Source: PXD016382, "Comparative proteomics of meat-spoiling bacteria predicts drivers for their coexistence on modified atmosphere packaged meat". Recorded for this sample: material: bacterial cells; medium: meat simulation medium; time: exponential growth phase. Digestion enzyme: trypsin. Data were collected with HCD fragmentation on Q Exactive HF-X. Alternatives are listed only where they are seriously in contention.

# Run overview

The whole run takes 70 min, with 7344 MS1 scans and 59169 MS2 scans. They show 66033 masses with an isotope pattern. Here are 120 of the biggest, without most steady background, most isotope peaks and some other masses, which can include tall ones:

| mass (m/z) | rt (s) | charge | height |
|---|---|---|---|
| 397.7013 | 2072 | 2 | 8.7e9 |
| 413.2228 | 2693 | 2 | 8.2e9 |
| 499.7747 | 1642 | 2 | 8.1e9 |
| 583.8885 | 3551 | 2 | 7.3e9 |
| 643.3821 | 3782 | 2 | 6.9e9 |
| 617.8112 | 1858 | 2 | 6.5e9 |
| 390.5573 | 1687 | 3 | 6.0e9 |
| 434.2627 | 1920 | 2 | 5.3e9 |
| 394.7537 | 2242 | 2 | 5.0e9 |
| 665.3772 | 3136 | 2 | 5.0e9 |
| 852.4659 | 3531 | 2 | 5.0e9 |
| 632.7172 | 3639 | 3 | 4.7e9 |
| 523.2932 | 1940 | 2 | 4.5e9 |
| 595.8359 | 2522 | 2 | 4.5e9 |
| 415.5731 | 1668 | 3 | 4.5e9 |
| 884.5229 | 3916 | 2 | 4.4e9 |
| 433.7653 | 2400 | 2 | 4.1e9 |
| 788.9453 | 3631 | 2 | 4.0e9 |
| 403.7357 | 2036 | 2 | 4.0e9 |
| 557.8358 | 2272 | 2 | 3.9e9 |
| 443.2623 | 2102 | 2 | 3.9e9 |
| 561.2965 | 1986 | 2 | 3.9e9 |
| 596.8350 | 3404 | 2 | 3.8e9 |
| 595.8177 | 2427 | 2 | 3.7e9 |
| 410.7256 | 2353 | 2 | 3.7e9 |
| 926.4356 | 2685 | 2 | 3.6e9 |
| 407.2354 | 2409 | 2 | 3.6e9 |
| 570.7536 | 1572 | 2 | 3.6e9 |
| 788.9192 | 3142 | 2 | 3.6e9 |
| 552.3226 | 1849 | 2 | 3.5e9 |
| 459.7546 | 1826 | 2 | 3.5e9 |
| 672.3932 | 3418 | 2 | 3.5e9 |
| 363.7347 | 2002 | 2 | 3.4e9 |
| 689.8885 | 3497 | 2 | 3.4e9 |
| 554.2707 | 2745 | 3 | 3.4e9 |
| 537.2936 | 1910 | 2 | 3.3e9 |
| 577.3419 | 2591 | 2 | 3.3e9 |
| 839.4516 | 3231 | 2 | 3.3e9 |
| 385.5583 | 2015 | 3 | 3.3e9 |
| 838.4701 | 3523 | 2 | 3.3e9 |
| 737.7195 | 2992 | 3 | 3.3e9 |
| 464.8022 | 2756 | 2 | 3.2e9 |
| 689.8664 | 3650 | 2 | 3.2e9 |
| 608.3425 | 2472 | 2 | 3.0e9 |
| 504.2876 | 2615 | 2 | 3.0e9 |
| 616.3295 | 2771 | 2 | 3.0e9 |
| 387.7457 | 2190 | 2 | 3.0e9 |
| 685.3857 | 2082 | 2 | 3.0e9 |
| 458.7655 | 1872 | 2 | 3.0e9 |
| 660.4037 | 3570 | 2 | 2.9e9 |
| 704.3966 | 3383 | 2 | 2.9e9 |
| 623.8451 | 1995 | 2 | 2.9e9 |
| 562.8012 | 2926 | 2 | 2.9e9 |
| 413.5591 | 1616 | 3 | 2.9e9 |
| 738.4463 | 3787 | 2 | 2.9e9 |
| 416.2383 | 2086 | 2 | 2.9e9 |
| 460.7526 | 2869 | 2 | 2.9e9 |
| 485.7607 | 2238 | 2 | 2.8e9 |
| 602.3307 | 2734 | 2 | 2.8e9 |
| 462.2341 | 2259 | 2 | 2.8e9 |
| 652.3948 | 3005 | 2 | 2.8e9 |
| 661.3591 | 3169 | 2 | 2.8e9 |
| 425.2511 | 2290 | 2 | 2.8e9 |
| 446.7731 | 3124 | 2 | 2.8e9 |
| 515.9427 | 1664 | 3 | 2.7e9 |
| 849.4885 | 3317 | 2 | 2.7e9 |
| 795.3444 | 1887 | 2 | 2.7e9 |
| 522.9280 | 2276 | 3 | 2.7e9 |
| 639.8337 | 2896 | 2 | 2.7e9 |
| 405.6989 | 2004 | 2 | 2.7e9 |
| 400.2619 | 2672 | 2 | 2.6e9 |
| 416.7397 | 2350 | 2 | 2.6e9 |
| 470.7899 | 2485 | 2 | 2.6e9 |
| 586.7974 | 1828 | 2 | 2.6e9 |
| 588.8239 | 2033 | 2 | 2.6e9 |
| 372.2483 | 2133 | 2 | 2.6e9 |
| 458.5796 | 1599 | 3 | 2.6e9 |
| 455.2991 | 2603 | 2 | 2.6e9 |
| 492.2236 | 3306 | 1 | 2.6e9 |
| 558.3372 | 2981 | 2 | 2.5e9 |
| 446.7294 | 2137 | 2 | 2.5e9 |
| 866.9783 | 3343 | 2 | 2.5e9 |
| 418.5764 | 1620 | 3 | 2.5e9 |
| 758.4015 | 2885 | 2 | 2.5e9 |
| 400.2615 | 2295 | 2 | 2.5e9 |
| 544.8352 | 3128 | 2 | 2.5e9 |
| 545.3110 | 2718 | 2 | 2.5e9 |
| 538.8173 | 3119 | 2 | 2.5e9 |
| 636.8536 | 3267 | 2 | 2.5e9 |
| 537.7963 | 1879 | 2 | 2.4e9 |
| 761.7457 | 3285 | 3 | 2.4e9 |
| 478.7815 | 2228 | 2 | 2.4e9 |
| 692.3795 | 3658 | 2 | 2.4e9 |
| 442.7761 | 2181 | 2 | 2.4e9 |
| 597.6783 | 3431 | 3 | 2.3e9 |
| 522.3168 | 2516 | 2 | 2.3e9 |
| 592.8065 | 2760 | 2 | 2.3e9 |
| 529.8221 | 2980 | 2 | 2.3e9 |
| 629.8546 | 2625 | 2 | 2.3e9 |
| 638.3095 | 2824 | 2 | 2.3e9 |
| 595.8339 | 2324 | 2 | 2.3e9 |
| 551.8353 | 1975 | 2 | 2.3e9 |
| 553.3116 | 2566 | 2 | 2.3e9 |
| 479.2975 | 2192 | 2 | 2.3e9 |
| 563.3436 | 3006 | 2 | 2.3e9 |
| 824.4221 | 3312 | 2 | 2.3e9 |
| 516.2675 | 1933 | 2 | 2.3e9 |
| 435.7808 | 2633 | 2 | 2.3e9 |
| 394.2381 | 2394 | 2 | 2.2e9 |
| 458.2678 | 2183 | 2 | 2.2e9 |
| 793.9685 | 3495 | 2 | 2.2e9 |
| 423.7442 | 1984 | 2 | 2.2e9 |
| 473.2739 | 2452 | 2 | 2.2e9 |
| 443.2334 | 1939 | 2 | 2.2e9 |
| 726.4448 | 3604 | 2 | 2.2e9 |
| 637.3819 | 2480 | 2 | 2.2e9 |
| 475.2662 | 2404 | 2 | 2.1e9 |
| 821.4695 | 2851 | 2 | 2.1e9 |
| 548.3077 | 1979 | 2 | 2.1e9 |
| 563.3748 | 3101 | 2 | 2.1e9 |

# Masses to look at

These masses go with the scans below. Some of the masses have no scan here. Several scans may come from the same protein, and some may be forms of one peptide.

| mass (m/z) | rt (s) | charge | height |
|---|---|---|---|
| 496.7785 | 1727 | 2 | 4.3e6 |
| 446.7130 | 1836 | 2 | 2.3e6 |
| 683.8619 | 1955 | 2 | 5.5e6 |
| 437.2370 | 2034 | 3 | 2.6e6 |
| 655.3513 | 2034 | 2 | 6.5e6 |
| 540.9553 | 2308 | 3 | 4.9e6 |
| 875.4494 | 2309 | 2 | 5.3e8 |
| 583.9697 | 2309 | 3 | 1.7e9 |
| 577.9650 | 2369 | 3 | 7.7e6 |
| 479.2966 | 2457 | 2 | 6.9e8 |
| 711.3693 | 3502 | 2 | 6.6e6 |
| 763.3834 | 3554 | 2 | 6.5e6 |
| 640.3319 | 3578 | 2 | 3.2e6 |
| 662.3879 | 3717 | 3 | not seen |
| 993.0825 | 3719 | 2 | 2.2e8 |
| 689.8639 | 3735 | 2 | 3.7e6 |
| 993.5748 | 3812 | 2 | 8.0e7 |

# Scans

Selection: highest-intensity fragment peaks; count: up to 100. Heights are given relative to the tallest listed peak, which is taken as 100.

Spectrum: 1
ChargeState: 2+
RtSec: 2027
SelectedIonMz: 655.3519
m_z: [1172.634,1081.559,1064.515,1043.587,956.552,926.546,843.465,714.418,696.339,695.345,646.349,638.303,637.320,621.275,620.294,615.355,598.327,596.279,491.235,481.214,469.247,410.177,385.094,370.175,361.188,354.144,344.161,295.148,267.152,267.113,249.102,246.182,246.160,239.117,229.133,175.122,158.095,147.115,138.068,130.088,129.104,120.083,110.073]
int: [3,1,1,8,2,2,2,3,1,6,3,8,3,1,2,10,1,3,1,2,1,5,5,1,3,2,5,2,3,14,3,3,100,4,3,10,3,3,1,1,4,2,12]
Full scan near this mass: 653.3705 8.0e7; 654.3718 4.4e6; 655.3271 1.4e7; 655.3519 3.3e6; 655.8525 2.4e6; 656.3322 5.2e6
Rank 1: HESLEVPASNVK (confidence 0.99)
Ions assigned:
147.115 y_1+
246.182 y_2+
615.355 y_6+
714.418 y_7+
843.465 y_8+
956.552 y_9+
1043.587 y_10+
1172.634 y_11+
267.113 b_2+
354.144 b_3+
596.279 b_5+
695.345 b_6+
1064.515 b_10+
129.104 y_1-H2O+
130.088 y_1-NH3+
598.327 y_6-NH3+
249.102 b_2-H2O+
239.117 a_2+
646.349 p-H2O++
370.175 int PASN
469.247 int PASNV
110.073 H immonium

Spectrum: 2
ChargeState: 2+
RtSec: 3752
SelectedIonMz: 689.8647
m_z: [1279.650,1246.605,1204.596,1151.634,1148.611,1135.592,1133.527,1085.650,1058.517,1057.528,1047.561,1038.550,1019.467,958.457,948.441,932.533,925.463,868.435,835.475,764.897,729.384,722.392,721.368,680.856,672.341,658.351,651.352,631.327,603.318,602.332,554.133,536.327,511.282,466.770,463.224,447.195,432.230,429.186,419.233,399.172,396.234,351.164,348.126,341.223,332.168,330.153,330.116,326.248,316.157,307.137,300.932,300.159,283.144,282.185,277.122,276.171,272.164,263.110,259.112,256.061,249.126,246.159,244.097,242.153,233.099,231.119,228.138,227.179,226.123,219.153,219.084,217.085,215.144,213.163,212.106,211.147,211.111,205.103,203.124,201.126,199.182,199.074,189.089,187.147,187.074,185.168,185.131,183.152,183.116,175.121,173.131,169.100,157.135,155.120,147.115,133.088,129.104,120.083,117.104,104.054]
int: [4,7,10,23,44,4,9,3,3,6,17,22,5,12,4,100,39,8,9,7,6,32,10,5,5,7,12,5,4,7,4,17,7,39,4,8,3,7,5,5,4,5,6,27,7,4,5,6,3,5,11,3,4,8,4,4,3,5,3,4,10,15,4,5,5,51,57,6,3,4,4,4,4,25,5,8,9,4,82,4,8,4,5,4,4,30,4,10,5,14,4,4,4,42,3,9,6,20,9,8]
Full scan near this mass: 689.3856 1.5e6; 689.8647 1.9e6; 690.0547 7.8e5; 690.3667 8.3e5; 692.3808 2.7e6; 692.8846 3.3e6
Rank 1: VMTDPIADFLTR (confidence 0.99)
Ions assigned:
175.121 y_1+
276.171 y_2+
536.327 y_4+
651.352 y_5+
722.392 y_6+
835.475 y_7+
932.533 y_8+
466.770 y_8++
1047.561 y_9+
1148.611 y_10+
1279.650 y_11+
231.119 b_2+
332.168 b_3+
447.195 b_4+
1204.596 b_11+
631.327 y_11-H2O++
429.186 b_4-H2O+
203.124 a_2+
680.856 p-H2O++
157.135 int IA-CO
183.152 int PI-CO
185.131 int IA
187.074 int AD
187.147 int LT-CO
189.089 int TD-CO
199.074 int TD-H2O
205.103 int MT-CO
211.147 int PI
215.144 int LT
217.085 int TD
233.099 int MT
282.185 int PIA
300.159 int IAD
330.116 int MTD-H2O
348.126 int MTD
104.054 M immonium
120.083 F immonium

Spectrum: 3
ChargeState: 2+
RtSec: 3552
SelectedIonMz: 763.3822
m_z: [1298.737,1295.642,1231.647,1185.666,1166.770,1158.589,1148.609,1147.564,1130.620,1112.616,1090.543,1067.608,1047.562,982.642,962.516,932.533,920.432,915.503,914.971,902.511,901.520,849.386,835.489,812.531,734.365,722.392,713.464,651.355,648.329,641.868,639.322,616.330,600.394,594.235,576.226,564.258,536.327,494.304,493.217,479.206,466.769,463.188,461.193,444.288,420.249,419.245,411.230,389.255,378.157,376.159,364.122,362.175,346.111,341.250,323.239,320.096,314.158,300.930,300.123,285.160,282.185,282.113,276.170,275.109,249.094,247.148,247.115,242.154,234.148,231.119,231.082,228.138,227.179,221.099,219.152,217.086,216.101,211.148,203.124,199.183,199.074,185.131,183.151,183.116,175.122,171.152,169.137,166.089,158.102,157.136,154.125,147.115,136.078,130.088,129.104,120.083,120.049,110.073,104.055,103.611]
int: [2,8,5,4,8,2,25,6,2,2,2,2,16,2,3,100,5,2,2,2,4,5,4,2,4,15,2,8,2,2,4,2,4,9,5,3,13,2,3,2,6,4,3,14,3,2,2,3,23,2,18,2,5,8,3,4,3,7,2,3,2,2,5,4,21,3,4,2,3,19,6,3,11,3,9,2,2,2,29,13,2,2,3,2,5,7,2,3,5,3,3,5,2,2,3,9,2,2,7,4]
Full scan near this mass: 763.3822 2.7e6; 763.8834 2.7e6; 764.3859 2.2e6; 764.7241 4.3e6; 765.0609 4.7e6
Against scan 2, this peptide measures about 147.04 Da heavier. Recurring here: scan 2's y_2+, y_4+, y_5+, y_6+, y_8+, y_8++, y_9+ and y_10+. Moved by the same mass: scan 2's b_2+ to 378.157 (b_3+ here), b_3+ to 479.206 (b_4+ here), b_4+ to 594.235 (b_5+ here).
Rank 1: MVM(ox)TDPIADFLTR (confidence 0.99)
Ions assigned:
175.122 y_1+
276.170 y_2+
389.255 y_3+
536.327 y_4+
651.355 y_5+
722.392 y_6+
932.533 y_8+
466.769 y_8++
1047.562 y_9+
1148.609 y_10+
1295.642 y_11+
648.329 y_11++
231.119 b_2+
378.157 b_3+
479.206 b_4+
594.235 b_5+
915.503 y_8-NH3+
1231.647 y_11-CH4SO+
616.330 y_11-CH4SO++
639.322 y_11-H2O++
314.158 b_3-CH4SO+
461.193 b_4-H2O+
576.226 b_5-H2O+
203.124 a_2+
157.136 int IA-CO
183.151 int PI-CO
185.131 int IA
199.074 int TD-H2O
211.148 int PI
217.086 int TD
221.099 int M(ox)T-CO
231.082 int M(ox)T-H2O
247.115 int VM(ox)
249.094 int M(ox)T
282.185 int PIA
346.111 int M(ox)TD-H2O
364.122 int M(ox)TD
104.055 M immonium
120.083 F immonium

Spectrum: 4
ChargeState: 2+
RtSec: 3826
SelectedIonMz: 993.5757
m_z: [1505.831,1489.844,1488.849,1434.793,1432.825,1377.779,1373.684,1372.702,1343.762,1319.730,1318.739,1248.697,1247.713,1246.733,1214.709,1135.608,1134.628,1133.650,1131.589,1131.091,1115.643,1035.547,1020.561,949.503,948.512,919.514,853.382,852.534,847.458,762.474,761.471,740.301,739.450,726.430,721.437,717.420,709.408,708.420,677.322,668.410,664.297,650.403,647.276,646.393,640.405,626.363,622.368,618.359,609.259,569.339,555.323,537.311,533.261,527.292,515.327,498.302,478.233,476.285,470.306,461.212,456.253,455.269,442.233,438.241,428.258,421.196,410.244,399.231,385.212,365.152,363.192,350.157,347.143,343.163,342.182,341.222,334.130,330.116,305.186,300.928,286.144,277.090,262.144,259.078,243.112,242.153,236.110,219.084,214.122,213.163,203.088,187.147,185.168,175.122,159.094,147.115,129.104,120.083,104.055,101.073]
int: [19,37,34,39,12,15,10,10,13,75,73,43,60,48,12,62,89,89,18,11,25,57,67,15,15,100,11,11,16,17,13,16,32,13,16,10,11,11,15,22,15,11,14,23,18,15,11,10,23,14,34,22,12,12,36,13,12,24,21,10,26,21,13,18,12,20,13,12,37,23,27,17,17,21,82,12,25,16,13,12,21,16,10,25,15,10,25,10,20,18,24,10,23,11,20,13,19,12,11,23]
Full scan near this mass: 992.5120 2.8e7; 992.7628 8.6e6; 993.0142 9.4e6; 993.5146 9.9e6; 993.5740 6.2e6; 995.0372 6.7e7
Rank 1: VLN(deam)GLGIAIVSTSNGLLTDK (confidence 0.98)
Ions assigned:
147.115 y_1+
262.144 y_2+
363.192 y_3+
646.393 y_6+
847.458 y_8+
948.512 y_9+
1035.547 y_10+
1247.713 y_12+
1318.739 y_13+
1488.849 y_15+
213.163 b_2+
385.212 b_4+
498.302 b_5+
555.323 b_6+
668.410 b_7+
739.450 b_8+
852.534 b_9+
129.104 y_1-H2O+
537.311 b_6-H2O+
650.403 b_7-H2O+
721.437 b_8-H2O+
185.168 a_2+
470.306 a_5+
1489.844 y_15+ iso1

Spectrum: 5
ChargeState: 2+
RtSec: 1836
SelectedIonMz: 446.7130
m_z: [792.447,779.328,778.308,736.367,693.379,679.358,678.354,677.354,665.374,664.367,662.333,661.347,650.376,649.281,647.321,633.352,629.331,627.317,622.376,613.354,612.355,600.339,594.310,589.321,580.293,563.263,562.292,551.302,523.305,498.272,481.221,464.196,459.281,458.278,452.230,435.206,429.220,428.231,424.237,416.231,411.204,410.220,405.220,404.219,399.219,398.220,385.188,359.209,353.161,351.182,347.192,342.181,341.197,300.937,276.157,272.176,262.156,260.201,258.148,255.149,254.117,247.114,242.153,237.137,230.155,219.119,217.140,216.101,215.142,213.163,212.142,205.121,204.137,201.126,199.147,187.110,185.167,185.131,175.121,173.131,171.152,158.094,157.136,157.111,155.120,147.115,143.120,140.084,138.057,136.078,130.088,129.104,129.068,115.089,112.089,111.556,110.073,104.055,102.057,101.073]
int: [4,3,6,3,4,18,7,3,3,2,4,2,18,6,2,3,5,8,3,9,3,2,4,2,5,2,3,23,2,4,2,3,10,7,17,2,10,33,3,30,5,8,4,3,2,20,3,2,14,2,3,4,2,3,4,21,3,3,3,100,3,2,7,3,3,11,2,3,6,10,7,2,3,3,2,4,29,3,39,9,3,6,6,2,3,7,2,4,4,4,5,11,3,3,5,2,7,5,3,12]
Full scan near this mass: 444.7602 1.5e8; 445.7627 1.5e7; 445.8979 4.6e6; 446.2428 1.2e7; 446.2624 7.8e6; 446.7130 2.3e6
Rank 1: unidentified

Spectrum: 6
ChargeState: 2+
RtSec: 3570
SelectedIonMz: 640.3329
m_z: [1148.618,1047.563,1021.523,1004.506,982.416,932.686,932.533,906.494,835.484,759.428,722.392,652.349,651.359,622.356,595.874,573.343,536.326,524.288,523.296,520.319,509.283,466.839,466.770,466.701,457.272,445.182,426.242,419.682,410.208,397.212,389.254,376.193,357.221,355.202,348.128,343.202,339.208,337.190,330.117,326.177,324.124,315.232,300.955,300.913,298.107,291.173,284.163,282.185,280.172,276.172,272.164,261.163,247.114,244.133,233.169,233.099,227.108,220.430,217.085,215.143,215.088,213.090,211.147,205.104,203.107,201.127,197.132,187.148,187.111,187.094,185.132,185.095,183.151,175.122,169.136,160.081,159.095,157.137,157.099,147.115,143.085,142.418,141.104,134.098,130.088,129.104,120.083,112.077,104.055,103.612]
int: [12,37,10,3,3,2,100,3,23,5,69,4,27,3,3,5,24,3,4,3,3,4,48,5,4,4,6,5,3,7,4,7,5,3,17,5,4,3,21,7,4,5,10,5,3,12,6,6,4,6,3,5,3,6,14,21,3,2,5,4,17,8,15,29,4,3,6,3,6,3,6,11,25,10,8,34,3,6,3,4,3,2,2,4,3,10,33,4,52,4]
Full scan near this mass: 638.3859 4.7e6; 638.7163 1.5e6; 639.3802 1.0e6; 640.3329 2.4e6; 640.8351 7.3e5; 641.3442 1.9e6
Against scan 2, the neutral mass is about 99.06 Da lighter. Recurring here: scan 2's y_4+, y_5+, y_6+, y_7+, y_8+, y_8++, y_9+ and y_10+. Shifted by that mass: that scan's b_3+ to 233.099 (b_2+ here), b_4+ to 348.128 (b_3+ here).
Rank 1: MTDPIADFLTR (confidence 0.99)
Ions assigned:
175.122 y_1+
276.172 y_2+
389.254 y_3+
536.326 y_4+
651.359 y_5+
326.177 y_5++
722.392 y_6+
835.484 y_7+
932.533 y_8+
466.770 y_8++
1047.563 y_9+
524.288 y_9++
1148.618 y_10+
233.099 b_2+
348.128 b_3+
445.182 b_4+
215.088 b_2-H2O+
330.117 b_3-H2O+
205.104 a_2+
157.137 int IA-CO
183.151 int PI-CO
185.095 int DP-CO
185.132 int IA
187.148 int LT-CO
197.132 int LT-H2O
211.147 int PI
213.090 int DP
215.143 int LT
217.085 int TD
233.169 int FL-CO
261.163 int FL
282.185 int PIA
376.193 int DFL
397.212 int DPIA
104.055 M immonium
120.083 F immonium

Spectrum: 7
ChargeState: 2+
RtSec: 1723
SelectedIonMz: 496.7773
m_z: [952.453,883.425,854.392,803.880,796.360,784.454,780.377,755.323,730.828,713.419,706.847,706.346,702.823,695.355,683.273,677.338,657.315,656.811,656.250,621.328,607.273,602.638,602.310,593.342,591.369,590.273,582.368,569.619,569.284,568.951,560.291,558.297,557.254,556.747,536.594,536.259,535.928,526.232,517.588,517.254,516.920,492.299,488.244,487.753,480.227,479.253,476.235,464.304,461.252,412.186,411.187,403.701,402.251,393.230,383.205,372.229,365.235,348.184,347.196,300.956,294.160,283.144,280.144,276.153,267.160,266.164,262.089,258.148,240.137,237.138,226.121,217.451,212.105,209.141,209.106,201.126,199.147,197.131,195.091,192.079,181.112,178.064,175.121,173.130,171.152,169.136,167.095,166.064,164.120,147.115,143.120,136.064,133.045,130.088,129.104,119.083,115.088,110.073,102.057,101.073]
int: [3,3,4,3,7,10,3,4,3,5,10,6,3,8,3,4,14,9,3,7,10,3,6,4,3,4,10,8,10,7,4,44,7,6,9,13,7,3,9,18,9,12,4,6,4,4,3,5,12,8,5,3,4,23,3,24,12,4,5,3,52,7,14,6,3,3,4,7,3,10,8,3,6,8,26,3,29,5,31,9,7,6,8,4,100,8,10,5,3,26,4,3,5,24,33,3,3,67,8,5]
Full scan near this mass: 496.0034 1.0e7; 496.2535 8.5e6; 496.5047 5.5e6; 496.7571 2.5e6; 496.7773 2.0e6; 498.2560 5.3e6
Rank 1: AHAMPLPQK (confidence 0.99)
Ions assigned:
147.115 y_1+
372.229 y_3+
582.368 y_5+
784.454 y_7+
209.106 b_2+
280.144 b_3+
411.187 b_4+
621.328 b_6+
129.104 y_1-H2O+
130.088 y_1-NH3+
258.148 y_2-NH3+
181.112 a_2+
101.073 Q immonium
110.073 H immonium

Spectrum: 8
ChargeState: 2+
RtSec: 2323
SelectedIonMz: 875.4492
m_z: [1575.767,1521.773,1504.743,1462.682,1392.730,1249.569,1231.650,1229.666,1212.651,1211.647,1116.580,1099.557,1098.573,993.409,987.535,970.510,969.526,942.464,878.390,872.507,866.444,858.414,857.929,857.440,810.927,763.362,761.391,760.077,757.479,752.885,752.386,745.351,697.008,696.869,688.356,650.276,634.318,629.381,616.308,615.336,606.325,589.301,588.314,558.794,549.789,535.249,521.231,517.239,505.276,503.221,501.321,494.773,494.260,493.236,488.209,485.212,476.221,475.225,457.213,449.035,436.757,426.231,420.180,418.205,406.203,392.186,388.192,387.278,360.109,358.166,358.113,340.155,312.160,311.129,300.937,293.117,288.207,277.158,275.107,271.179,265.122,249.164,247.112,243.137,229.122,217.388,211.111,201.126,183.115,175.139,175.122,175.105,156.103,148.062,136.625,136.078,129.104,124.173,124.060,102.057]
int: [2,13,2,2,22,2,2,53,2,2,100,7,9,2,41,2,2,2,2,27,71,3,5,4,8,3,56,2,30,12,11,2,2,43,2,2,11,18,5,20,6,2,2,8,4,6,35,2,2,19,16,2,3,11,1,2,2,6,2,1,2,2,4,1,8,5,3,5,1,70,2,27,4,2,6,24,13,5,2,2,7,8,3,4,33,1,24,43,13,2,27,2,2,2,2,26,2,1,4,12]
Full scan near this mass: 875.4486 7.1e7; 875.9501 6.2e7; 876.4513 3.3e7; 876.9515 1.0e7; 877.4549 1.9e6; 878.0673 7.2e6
Rank 1: EVEYIEDDKQNVIR (confidence 0.99)
Ions assigned:
175.122 y_1+
288.207 y_2+
387.278 y_3+
501.321 y_4+
629.381 y_5+
757.479 y_6+
872.507 y_7+
436.757 y_7++
987.535 y_8+
1116.580 y_9+
558.794 y_9++
1229.666 y_10+
615.336 y_10++
1392.730 y_11+
696.869 y_11++
1521.773 y_12+
761.391 y_12++
810.927 y_13++
229.122 b_2+
358.166 b_3+
521.231 b_4+
634.318 b_5+
763.362 b_6+
878.390 b_7+
993.409 b_8+
1249.569 b_10+
1462.682 b_12+
1575.767 b_13+
271.179 y_2-NH3+
969.526 y_8-H2O+
970.510 y_8-NH3+
1098.573 y_9-H2O+
1099.557 y_9-NH3+
549.789 y_9-H2O++
1211.647 y_10-H2O+
688.356 y_11-NH3++
1504.743 y_12-NH3+
752.386 y_12-H2O++
752.885 y_12-NH3++
211.111 b_2-H2O+
340.155 b_3-H2O+
503.221 b_4-H2O+
616.308 b_5-H2O+
745.351 b_6-H2O+
102.057 a_1+
201.126 a_2+
493.236 a_4+
606.325 a_5+
866.444 p-H2O++
243.137 int IE
249.164 int YI-CO
265.122 int EY-CO
275.107 int EY-H2O
277.158 int YI
293.117 int EY
360.109 int EDD
388.192 int EYI-H2O
392.186 int VEY
406.203 int EYI
505.276 int VEYI
535.249 int EYIE
136.078 Y immonium
1212.651 y_10-H2O+ iso1

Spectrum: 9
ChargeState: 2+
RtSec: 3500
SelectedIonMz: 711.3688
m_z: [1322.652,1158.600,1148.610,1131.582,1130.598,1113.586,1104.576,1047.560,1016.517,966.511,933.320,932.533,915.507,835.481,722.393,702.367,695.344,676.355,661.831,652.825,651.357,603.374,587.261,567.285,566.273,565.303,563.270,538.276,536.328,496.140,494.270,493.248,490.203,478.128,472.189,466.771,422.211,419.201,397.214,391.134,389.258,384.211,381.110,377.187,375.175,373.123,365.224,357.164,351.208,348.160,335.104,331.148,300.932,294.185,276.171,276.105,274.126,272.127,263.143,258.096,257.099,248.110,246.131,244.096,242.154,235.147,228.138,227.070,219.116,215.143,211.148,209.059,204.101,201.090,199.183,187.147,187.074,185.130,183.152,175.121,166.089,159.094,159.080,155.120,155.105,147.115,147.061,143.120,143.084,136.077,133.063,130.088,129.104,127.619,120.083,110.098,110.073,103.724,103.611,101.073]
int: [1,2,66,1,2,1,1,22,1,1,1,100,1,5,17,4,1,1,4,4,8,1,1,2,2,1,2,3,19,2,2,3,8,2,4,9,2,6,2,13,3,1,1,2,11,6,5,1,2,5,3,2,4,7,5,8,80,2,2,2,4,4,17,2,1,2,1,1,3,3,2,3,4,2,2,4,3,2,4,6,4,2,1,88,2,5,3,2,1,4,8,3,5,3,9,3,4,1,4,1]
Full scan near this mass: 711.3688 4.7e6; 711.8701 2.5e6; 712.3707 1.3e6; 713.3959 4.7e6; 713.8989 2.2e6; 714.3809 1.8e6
Rank 1: no confident match

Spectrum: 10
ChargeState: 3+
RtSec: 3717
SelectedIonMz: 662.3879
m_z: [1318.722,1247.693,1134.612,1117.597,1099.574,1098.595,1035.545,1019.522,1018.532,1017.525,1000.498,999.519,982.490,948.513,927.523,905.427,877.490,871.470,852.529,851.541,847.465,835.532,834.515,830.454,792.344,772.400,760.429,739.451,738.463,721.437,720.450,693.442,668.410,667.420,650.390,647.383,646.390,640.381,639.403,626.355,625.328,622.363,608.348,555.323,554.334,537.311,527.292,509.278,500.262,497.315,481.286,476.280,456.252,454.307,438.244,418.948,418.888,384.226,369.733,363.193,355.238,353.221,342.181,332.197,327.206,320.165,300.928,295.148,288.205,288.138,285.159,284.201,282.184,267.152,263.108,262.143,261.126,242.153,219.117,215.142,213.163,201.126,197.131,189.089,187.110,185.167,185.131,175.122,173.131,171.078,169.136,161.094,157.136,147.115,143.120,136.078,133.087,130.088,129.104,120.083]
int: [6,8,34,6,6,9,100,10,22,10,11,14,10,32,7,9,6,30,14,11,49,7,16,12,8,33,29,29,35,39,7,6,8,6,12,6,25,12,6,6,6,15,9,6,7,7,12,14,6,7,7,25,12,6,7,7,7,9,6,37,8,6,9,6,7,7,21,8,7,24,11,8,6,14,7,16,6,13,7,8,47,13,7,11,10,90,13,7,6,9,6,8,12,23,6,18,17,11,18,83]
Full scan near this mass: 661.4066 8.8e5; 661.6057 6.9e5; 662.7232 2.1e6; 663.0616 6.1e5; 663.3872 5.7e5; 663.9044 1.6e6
Relative to scan 4, this peptide measures about 0.99 Da lighter. Recurring here: scan 4's y_2+, y_3+, y_6+, y_8+, y_9+, y_10+, y_12+ and y_13+. Moved by the same mass: scan 4's b_4+ to 384.226, b_5+ to 497.315, b_6+ to 554.334, b_7+ to 667.420, b_8+ to 738.463.
Rank 1: VLNGLGIAIVSTSNGLLTDK (confidence 0.99)
Ions assigned:
147.115 y_1+
262.143 y_2+
363.193 y_3+
476.280 y_4+
646.390 y_6+
760.429 y_7+
847.465 y_8+
948.513 y_9+
1035.545 y_10+
1134.612 y_11+
1247.693 y_12+
1318.722 y_13+
213.163 b_2+
327.206 b_3+
384.226 b_4+
497.315 b_5+
554.334 b_6+
667.420 b_7+
738.463 b_8+
851.541 b_9+
129.104 y_1-H2O+
130.088 y_1-NH3+
1017.525 y_10-H2O+
1018.532 y_10-NH3+
509.278 y_10-H2O++
1117.597 y_11-NH3+
537.311 b_6-NH3+
650.390 b_7-NH3+
720.450 b_8-H2O+
721.437 b_8-NH3+
834.515 b_9-NH3+
185.167 a_2+
157.136 int IA-CO
161.094 int ST-CO
171.078 int ST-H2O
185.131 int IA
187.110 int VS
189.089 int ST
197.131 int LT-H2O
215.142 int LT
242.153 int GIA
284.201 int LGI
285.159 int LNG
342.181 int NGLG
355.238 int LGIA

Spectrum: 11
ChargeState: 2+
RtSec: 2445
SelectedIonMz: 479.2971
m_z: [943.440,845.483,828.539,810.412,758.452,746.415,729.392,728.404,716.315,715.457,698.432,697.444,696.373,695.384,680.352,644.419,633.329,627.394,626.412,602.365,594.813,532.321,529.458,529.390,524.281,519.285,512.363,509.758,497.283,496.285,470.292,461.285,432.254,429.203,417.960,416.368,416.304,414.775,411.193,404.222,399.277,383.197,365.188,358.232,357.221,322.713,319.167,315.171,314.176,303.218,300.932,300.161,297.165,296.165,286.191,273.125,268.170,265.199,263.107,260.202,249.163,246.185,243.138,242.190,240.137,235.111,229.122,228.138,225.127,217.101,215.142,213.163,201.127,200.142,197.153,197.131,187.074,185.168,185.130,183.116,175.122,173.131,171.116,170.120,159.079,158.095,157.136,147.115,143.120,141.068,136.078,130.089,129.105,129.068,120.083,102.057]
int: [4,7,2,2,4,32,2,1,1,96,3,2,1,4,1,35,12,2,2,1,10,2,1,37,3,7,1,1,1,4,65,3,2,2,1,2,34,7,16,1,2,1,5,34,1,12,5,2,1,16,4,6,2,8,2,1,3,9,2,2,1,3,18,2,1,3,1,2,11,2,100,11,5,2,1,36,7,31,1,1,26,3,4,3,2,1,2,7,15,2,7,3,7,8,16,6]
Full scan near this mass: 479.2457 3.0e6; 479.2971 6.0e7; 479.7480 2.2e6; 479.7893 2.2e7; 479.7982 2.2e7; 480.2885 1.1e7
Rank 1: EIADILKR (confidence 0.99)
Ions assigned:
175.122 y_1+
303.218 y_2+
416.304 y_3+
529.390 y_4+
265.199 y_4++
644.419 y_5+
322.713 y_5++
715.457 y_6+
358.232 y_6++
828.539 y_7+
414.775 y_7++
243.138 b_2+
314.176 b_3+
429.203 b_4+
158.095 y_1-NH3+
286.191 y_2-NH3+
399.277 y_3-NH3+
512.363 y_4-NH3+
626.412 y_5-H2O+
627.394 y_5-NH3+
697.444 y_6-H2O+
698.432 y_6-NH3+
225.127 b_2-H2O+
296.165 b_3-H2O+
411.193 b_4-H2O+
524.281 b_5-H2O+
102.057 a_1+
215.142 a_2+
470.292 p-H2O++
157.136 int IA-CO
159.079 int AD-CO
185.130 int IA
187.074 int AD
201.127 int DI-CO
229.122 int DI
242.190 int LK
300.161 int IAD

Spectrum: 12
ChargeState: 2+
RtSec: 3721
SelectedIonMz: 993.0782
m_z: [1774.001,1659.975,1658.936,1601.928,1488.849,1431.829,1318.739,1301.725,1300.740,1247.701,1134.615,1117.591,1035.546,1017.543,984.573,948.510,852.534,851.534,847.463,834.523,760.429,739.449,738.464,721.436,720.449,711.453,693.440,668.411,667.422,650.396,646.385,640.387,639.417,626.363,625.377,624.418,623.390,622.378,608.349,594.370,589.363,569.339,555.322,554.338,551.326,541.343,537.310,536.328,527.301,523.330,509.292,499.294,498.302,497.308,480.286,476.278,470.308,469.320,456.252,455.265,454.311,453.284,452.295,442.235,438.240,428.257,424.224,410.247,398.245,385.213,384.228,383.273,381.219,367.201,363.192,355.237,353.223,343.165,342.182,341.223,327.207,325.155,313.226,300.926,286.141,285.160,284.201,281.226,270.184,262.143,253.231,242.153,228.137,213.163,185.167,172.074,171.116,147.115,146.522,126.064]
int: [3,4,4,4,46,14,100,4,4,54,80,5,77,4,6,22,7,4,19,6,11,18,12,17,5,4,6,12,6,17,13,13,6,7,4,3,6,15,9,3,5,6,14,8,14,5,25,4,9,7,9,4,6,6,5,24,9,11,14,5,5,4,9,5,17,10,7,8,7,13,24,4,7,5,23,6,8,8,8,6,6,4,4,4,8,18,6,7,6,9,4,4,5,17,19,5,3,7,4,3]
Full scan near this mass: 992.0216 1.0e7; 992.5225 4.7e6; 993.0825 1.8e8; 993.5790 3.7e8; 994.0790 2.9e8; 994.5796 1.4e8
Same neutral mass as scan 10, at another charge and at about the same time. The peaks in common include scan 10's y_6+, y_7+, y_8+, y_9+, y_10+, y_11+, y_12+ and y_13+.
Rank 1: VLNGLGIAIVSTSNGLLTDK (confidence 0.99)
Ions assigned:
147.115 y_1+
262.143 y_2+
363.192 y_3+
476.278 y_4+
589.363 y_5+
646.385 y_6+
760.429 y_7+
847.463 y_8+
948.510 y_9+
1035.546 y_10+
1134.615 y_11+
1247.701 y_12+
1318.739 y_13+
1431.829 y_14+
1488.849 y_15+
1601.928 y_16+
213.163 b_2+
327.207 b_3+
384.228 b_4+
554.338 b_6+
667.422 b_7+
738.464 b_8+
1017.543 y_10-H2O+
1117.591 y_11-NH3+
367.201 b_4-NH3+
480.286 b_5-NH3+
536.328 b_6-H2O+
537.310 b_6-NH3+
650.396 b_7-NH3+
720.449 b_8-H2O+
721.436 b_8-NH3+
834.523 b_9-NH3+
185.167 a_2+
984.573 p-NH3++
171.116 int GL
172.074 int NG
228.137 int LN
242.153 int GIA
284.201 int LGI
285.160 int LNG
341.223 int GLGI
342.182 int NGLG
355.237 int LGIA
398.245 int LNGL

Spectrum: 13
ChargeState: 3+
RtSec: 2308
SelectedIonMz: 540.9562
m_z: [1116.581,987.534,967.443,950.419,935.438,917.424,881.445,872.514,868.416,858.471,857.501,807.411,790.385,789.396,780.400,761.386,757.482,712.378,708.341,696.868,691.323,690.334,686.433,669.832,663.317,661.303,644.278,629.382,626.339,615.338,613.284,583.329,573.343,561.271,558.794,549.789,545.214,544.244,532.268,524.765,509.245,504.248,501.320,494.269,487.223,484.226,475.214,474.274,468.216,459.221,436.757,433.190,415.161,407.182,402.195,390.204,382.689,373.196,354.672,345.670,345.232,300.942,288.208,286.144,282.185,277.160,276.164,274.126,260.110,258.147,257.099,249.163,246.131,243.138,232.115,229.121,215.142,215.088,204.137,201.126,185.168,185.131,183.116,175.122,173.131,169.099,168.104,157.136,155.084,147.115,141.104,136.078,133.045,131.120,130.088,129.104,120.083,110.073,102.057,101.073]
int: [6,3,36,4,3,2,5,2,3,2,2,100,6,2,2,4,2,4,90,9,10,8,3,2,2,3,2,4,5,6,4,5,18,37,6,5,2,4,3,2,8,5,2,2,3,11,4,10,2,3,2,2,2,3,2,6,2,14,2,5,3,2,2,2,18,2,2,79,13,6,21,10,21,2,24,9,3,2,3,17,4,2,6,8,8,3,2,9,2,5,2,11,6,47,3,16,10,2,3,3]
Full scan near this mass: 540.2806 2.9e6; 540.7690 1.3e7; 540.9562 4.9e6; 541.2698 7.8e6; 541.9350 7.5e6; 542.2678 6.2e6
Compared with scan 8, this peptide measures about 129.04 Da lighter. The two peak together, so the shorter may have broken off the longer in the ion source. Recurring here: scan 8's y_7+, y_7++, y_8+, y_9+, y_9++, y_10++, y_11++ and y_12++. Moved by the same mass: that scan's b_3+ to 229.121 (b_2+ here).
Rank 1: VEYIEDDKQNVIR (confidence 0.90)
Ions assigned:
175.122 y_1+
288.208 y_2+
501.320 y_4+
629.382 y_5+
757.482 y_6+
872.514 y_7+
436.757 y_7++
987.534 y_8+
494.269 y_8++
1116.581 y_9+
558.794 y_9++
615.338 y_10++
696.868 y_11++
761.386 y_12++
229.121 b_2+
549.789 y_9-H2O++
201.126 a_2+
101.073 Q immonium
102.057 E immonium
136.078 Y immonium

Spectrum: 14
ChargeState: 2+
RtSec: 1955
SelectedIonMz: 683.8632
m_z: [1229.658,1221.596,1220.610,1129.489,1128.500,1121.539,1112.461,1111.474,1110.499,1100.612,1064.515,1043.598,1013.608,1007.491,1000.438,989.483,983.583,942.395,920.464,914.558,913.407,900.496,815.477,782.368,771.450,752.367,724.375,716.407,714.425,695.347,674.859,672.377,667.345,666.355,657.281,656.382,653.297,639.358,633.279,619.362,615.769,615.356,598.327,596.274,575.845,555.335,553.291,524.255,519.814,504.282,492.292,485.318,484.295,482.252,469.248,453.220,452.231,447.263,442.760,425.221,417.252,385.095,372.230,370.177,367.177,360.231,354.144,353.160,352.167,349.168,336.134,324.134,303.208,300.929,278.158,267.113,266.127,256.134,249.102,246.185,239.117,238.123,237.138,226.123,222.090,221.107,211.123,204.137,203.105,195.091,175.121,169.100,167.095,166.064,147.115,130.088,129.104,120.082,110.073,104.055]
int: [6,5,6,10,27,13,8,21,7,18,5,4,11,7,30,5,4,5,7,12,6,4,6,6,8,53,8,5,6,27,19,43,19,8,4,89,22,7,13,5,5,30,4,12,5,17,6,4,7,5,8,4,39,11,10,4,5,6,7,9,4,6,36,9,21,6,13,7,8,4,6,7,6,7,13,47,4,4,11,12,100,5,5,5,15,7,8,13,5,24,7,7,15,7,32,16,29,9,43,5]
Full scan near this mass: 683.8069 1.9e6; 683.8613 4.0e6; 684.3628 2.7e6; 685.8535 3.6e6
Relative to scan 1, this peptide measures about 57.02 Da heavier. Recurring here: scan 1's b_2+, b_3+, y_1+, y_2+, y_6+ and y_7+. Moved by the same mass: that scan's b_5+ to 653.297, b_6+ to 752.367, b_10+ to 1121.539, y_8+ to 900.496, y_10+ to 1100.612.
Rank 1: HESLE(cam)VPASNVK (confidence 0.70)
Ions assigned:
147.115 y_1+
246.185 y_2+
360.231 y_3+
447.263 y_4+
615.356 y_6+
714.425 y_7+
900.496 y_8+
1100.612 y_10+
1229.658 y_11+
267.113 b_2+
354.144 b_3+
653.297 b_5+
752.367 b_6+
920.464 b_8+
1007.491 b_9+
1121.539 b_10+
1220.610 b_11+
129.104 y_1-H2O+
130.088 y_1-NH3+
598.327 y_6-NH3+
249.102 b_2-H2O+
336.134 b_3-H2O+
989.483 b_9-H2O+
239.117 a_2+
724.375 a_6+
674.859 p-H2O++
238.123 int PAS-H2O
256.134 int PAS
370.177 int PASN
469.248 int PASNV
110.073 H immonium

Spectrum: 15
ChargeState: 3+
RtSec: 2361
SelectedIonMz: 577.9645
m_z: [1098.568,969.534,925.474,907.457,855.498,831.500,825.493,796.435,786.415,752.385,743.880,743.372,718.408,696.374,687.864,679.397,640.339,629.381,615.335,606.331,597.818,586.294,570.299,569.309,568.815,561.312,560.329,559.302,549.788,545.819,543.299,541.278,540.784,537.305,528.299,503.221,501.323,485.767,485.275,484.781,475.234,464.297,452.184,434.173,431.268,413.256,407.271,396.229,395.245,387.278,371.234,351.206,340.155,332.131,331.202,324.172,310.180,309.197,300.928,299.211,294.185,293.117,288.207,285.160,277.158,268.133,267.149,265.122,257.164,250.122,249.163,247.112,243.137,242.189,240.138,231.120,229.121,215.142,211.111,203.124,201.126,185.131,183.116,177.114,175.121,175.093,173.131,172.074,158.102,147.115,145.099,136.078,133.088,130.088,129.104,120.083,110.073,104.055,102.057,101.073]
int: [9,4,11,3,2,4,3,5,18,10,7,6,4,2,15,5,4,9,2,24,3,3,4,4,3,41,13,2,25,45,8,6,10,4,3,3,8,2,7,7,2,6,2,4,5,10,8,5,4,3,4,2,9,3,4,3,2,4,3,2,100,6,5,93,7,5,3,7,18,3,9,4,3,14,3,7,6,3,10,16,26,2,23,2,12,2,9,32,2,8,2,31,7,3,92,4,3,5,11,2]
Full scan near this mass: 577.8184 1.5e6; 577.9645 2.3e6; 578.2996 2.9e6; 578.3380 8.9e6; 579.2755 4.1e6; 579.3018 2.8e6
Rank 1: EVEYIED(-h2o)DKQNVIR (confidence 0.45) / EVEYIEDD(-h2o)KQNVIR (confidence 0.45)
Localization is not certain.
Ions assigned (best match):
175.121 y_1+
288.207 y_2+
387.278 y_3+
501.323 y_4+
629.381 y_5+
1098.568 y_9+
549.788 y_9++
606.331 y_10++
687.864 y_11++
752.385 y_12++
229.121 b_2+
540.784 y_9-H2O++
541.278 y_9-NH3++
597.818 y_10-NH3++
211.111 b_2-H2O+
340.155 b_3-H2O+
503.221 b_4-H2O+
102.057 a_1+
201.126 a_2+
101.073 Q immonium
136.078 Y immonium

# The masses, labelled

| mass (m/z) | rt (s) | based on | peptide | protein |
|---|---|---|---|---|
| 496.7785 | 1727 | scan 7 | AHAMPLPQK | trpD |
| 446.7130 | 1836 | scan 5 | unlabelled | - |
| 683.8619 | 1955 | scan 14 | HESLE(cam)VPASNVK (uncertain) | rpsH, if the peptide is right |
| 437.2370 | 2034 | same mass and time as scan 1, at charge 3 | HESLEVPASNVK | rpsH |
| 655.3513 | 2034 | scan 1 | HESLEVPASNVK | rpsH |
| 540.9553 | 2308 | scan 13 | VEYIEDDKQNVIR | rpsH |
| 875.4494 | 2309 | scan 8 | EVEYIEDDKQNVIR | rpsH |
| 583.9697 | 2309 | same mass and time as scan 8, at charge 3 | EVEYIEDDKQNVIR | rpsH |
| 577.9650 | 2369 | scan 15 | EVEYIED(-h2o)DKQNVIR (site uncertain) | rpsH |
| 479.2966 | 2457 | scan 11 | EIADILKR | rpsH |
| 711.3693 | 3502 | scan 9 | unlabelled | - |
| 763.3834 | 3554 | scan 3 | MVM(ox)TDPIADFLTR | rpsH |
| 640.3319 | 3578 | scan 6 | MTDPIADFLTR | rpsH |
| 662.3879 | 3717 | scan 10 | VLNGLGIAIVSTSNGLLTDK | rpsH |
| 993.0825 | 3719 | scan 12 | VLNGLGIAIVSTSNGLLTDK | rpsH |
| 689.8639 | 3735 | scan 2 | VMTDPIADFLTR | rpsH |
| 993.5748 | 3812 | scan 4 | VLN(deam)GLGIAIVSTSNGLLTDK | rpsH |

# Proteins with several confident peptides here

- Scans 1, 2, 3, 4, 6, 8, 10, 11, 12, 13 and 15: 8 peptides of Small ribosomal subunit protein uS8 (rpsH, A0A1D2LJB2). These scans cover residues 1-13, 22-33, 35-42, 48-61 and 97-116 of its 132 residues. Scan 14 may belong here too.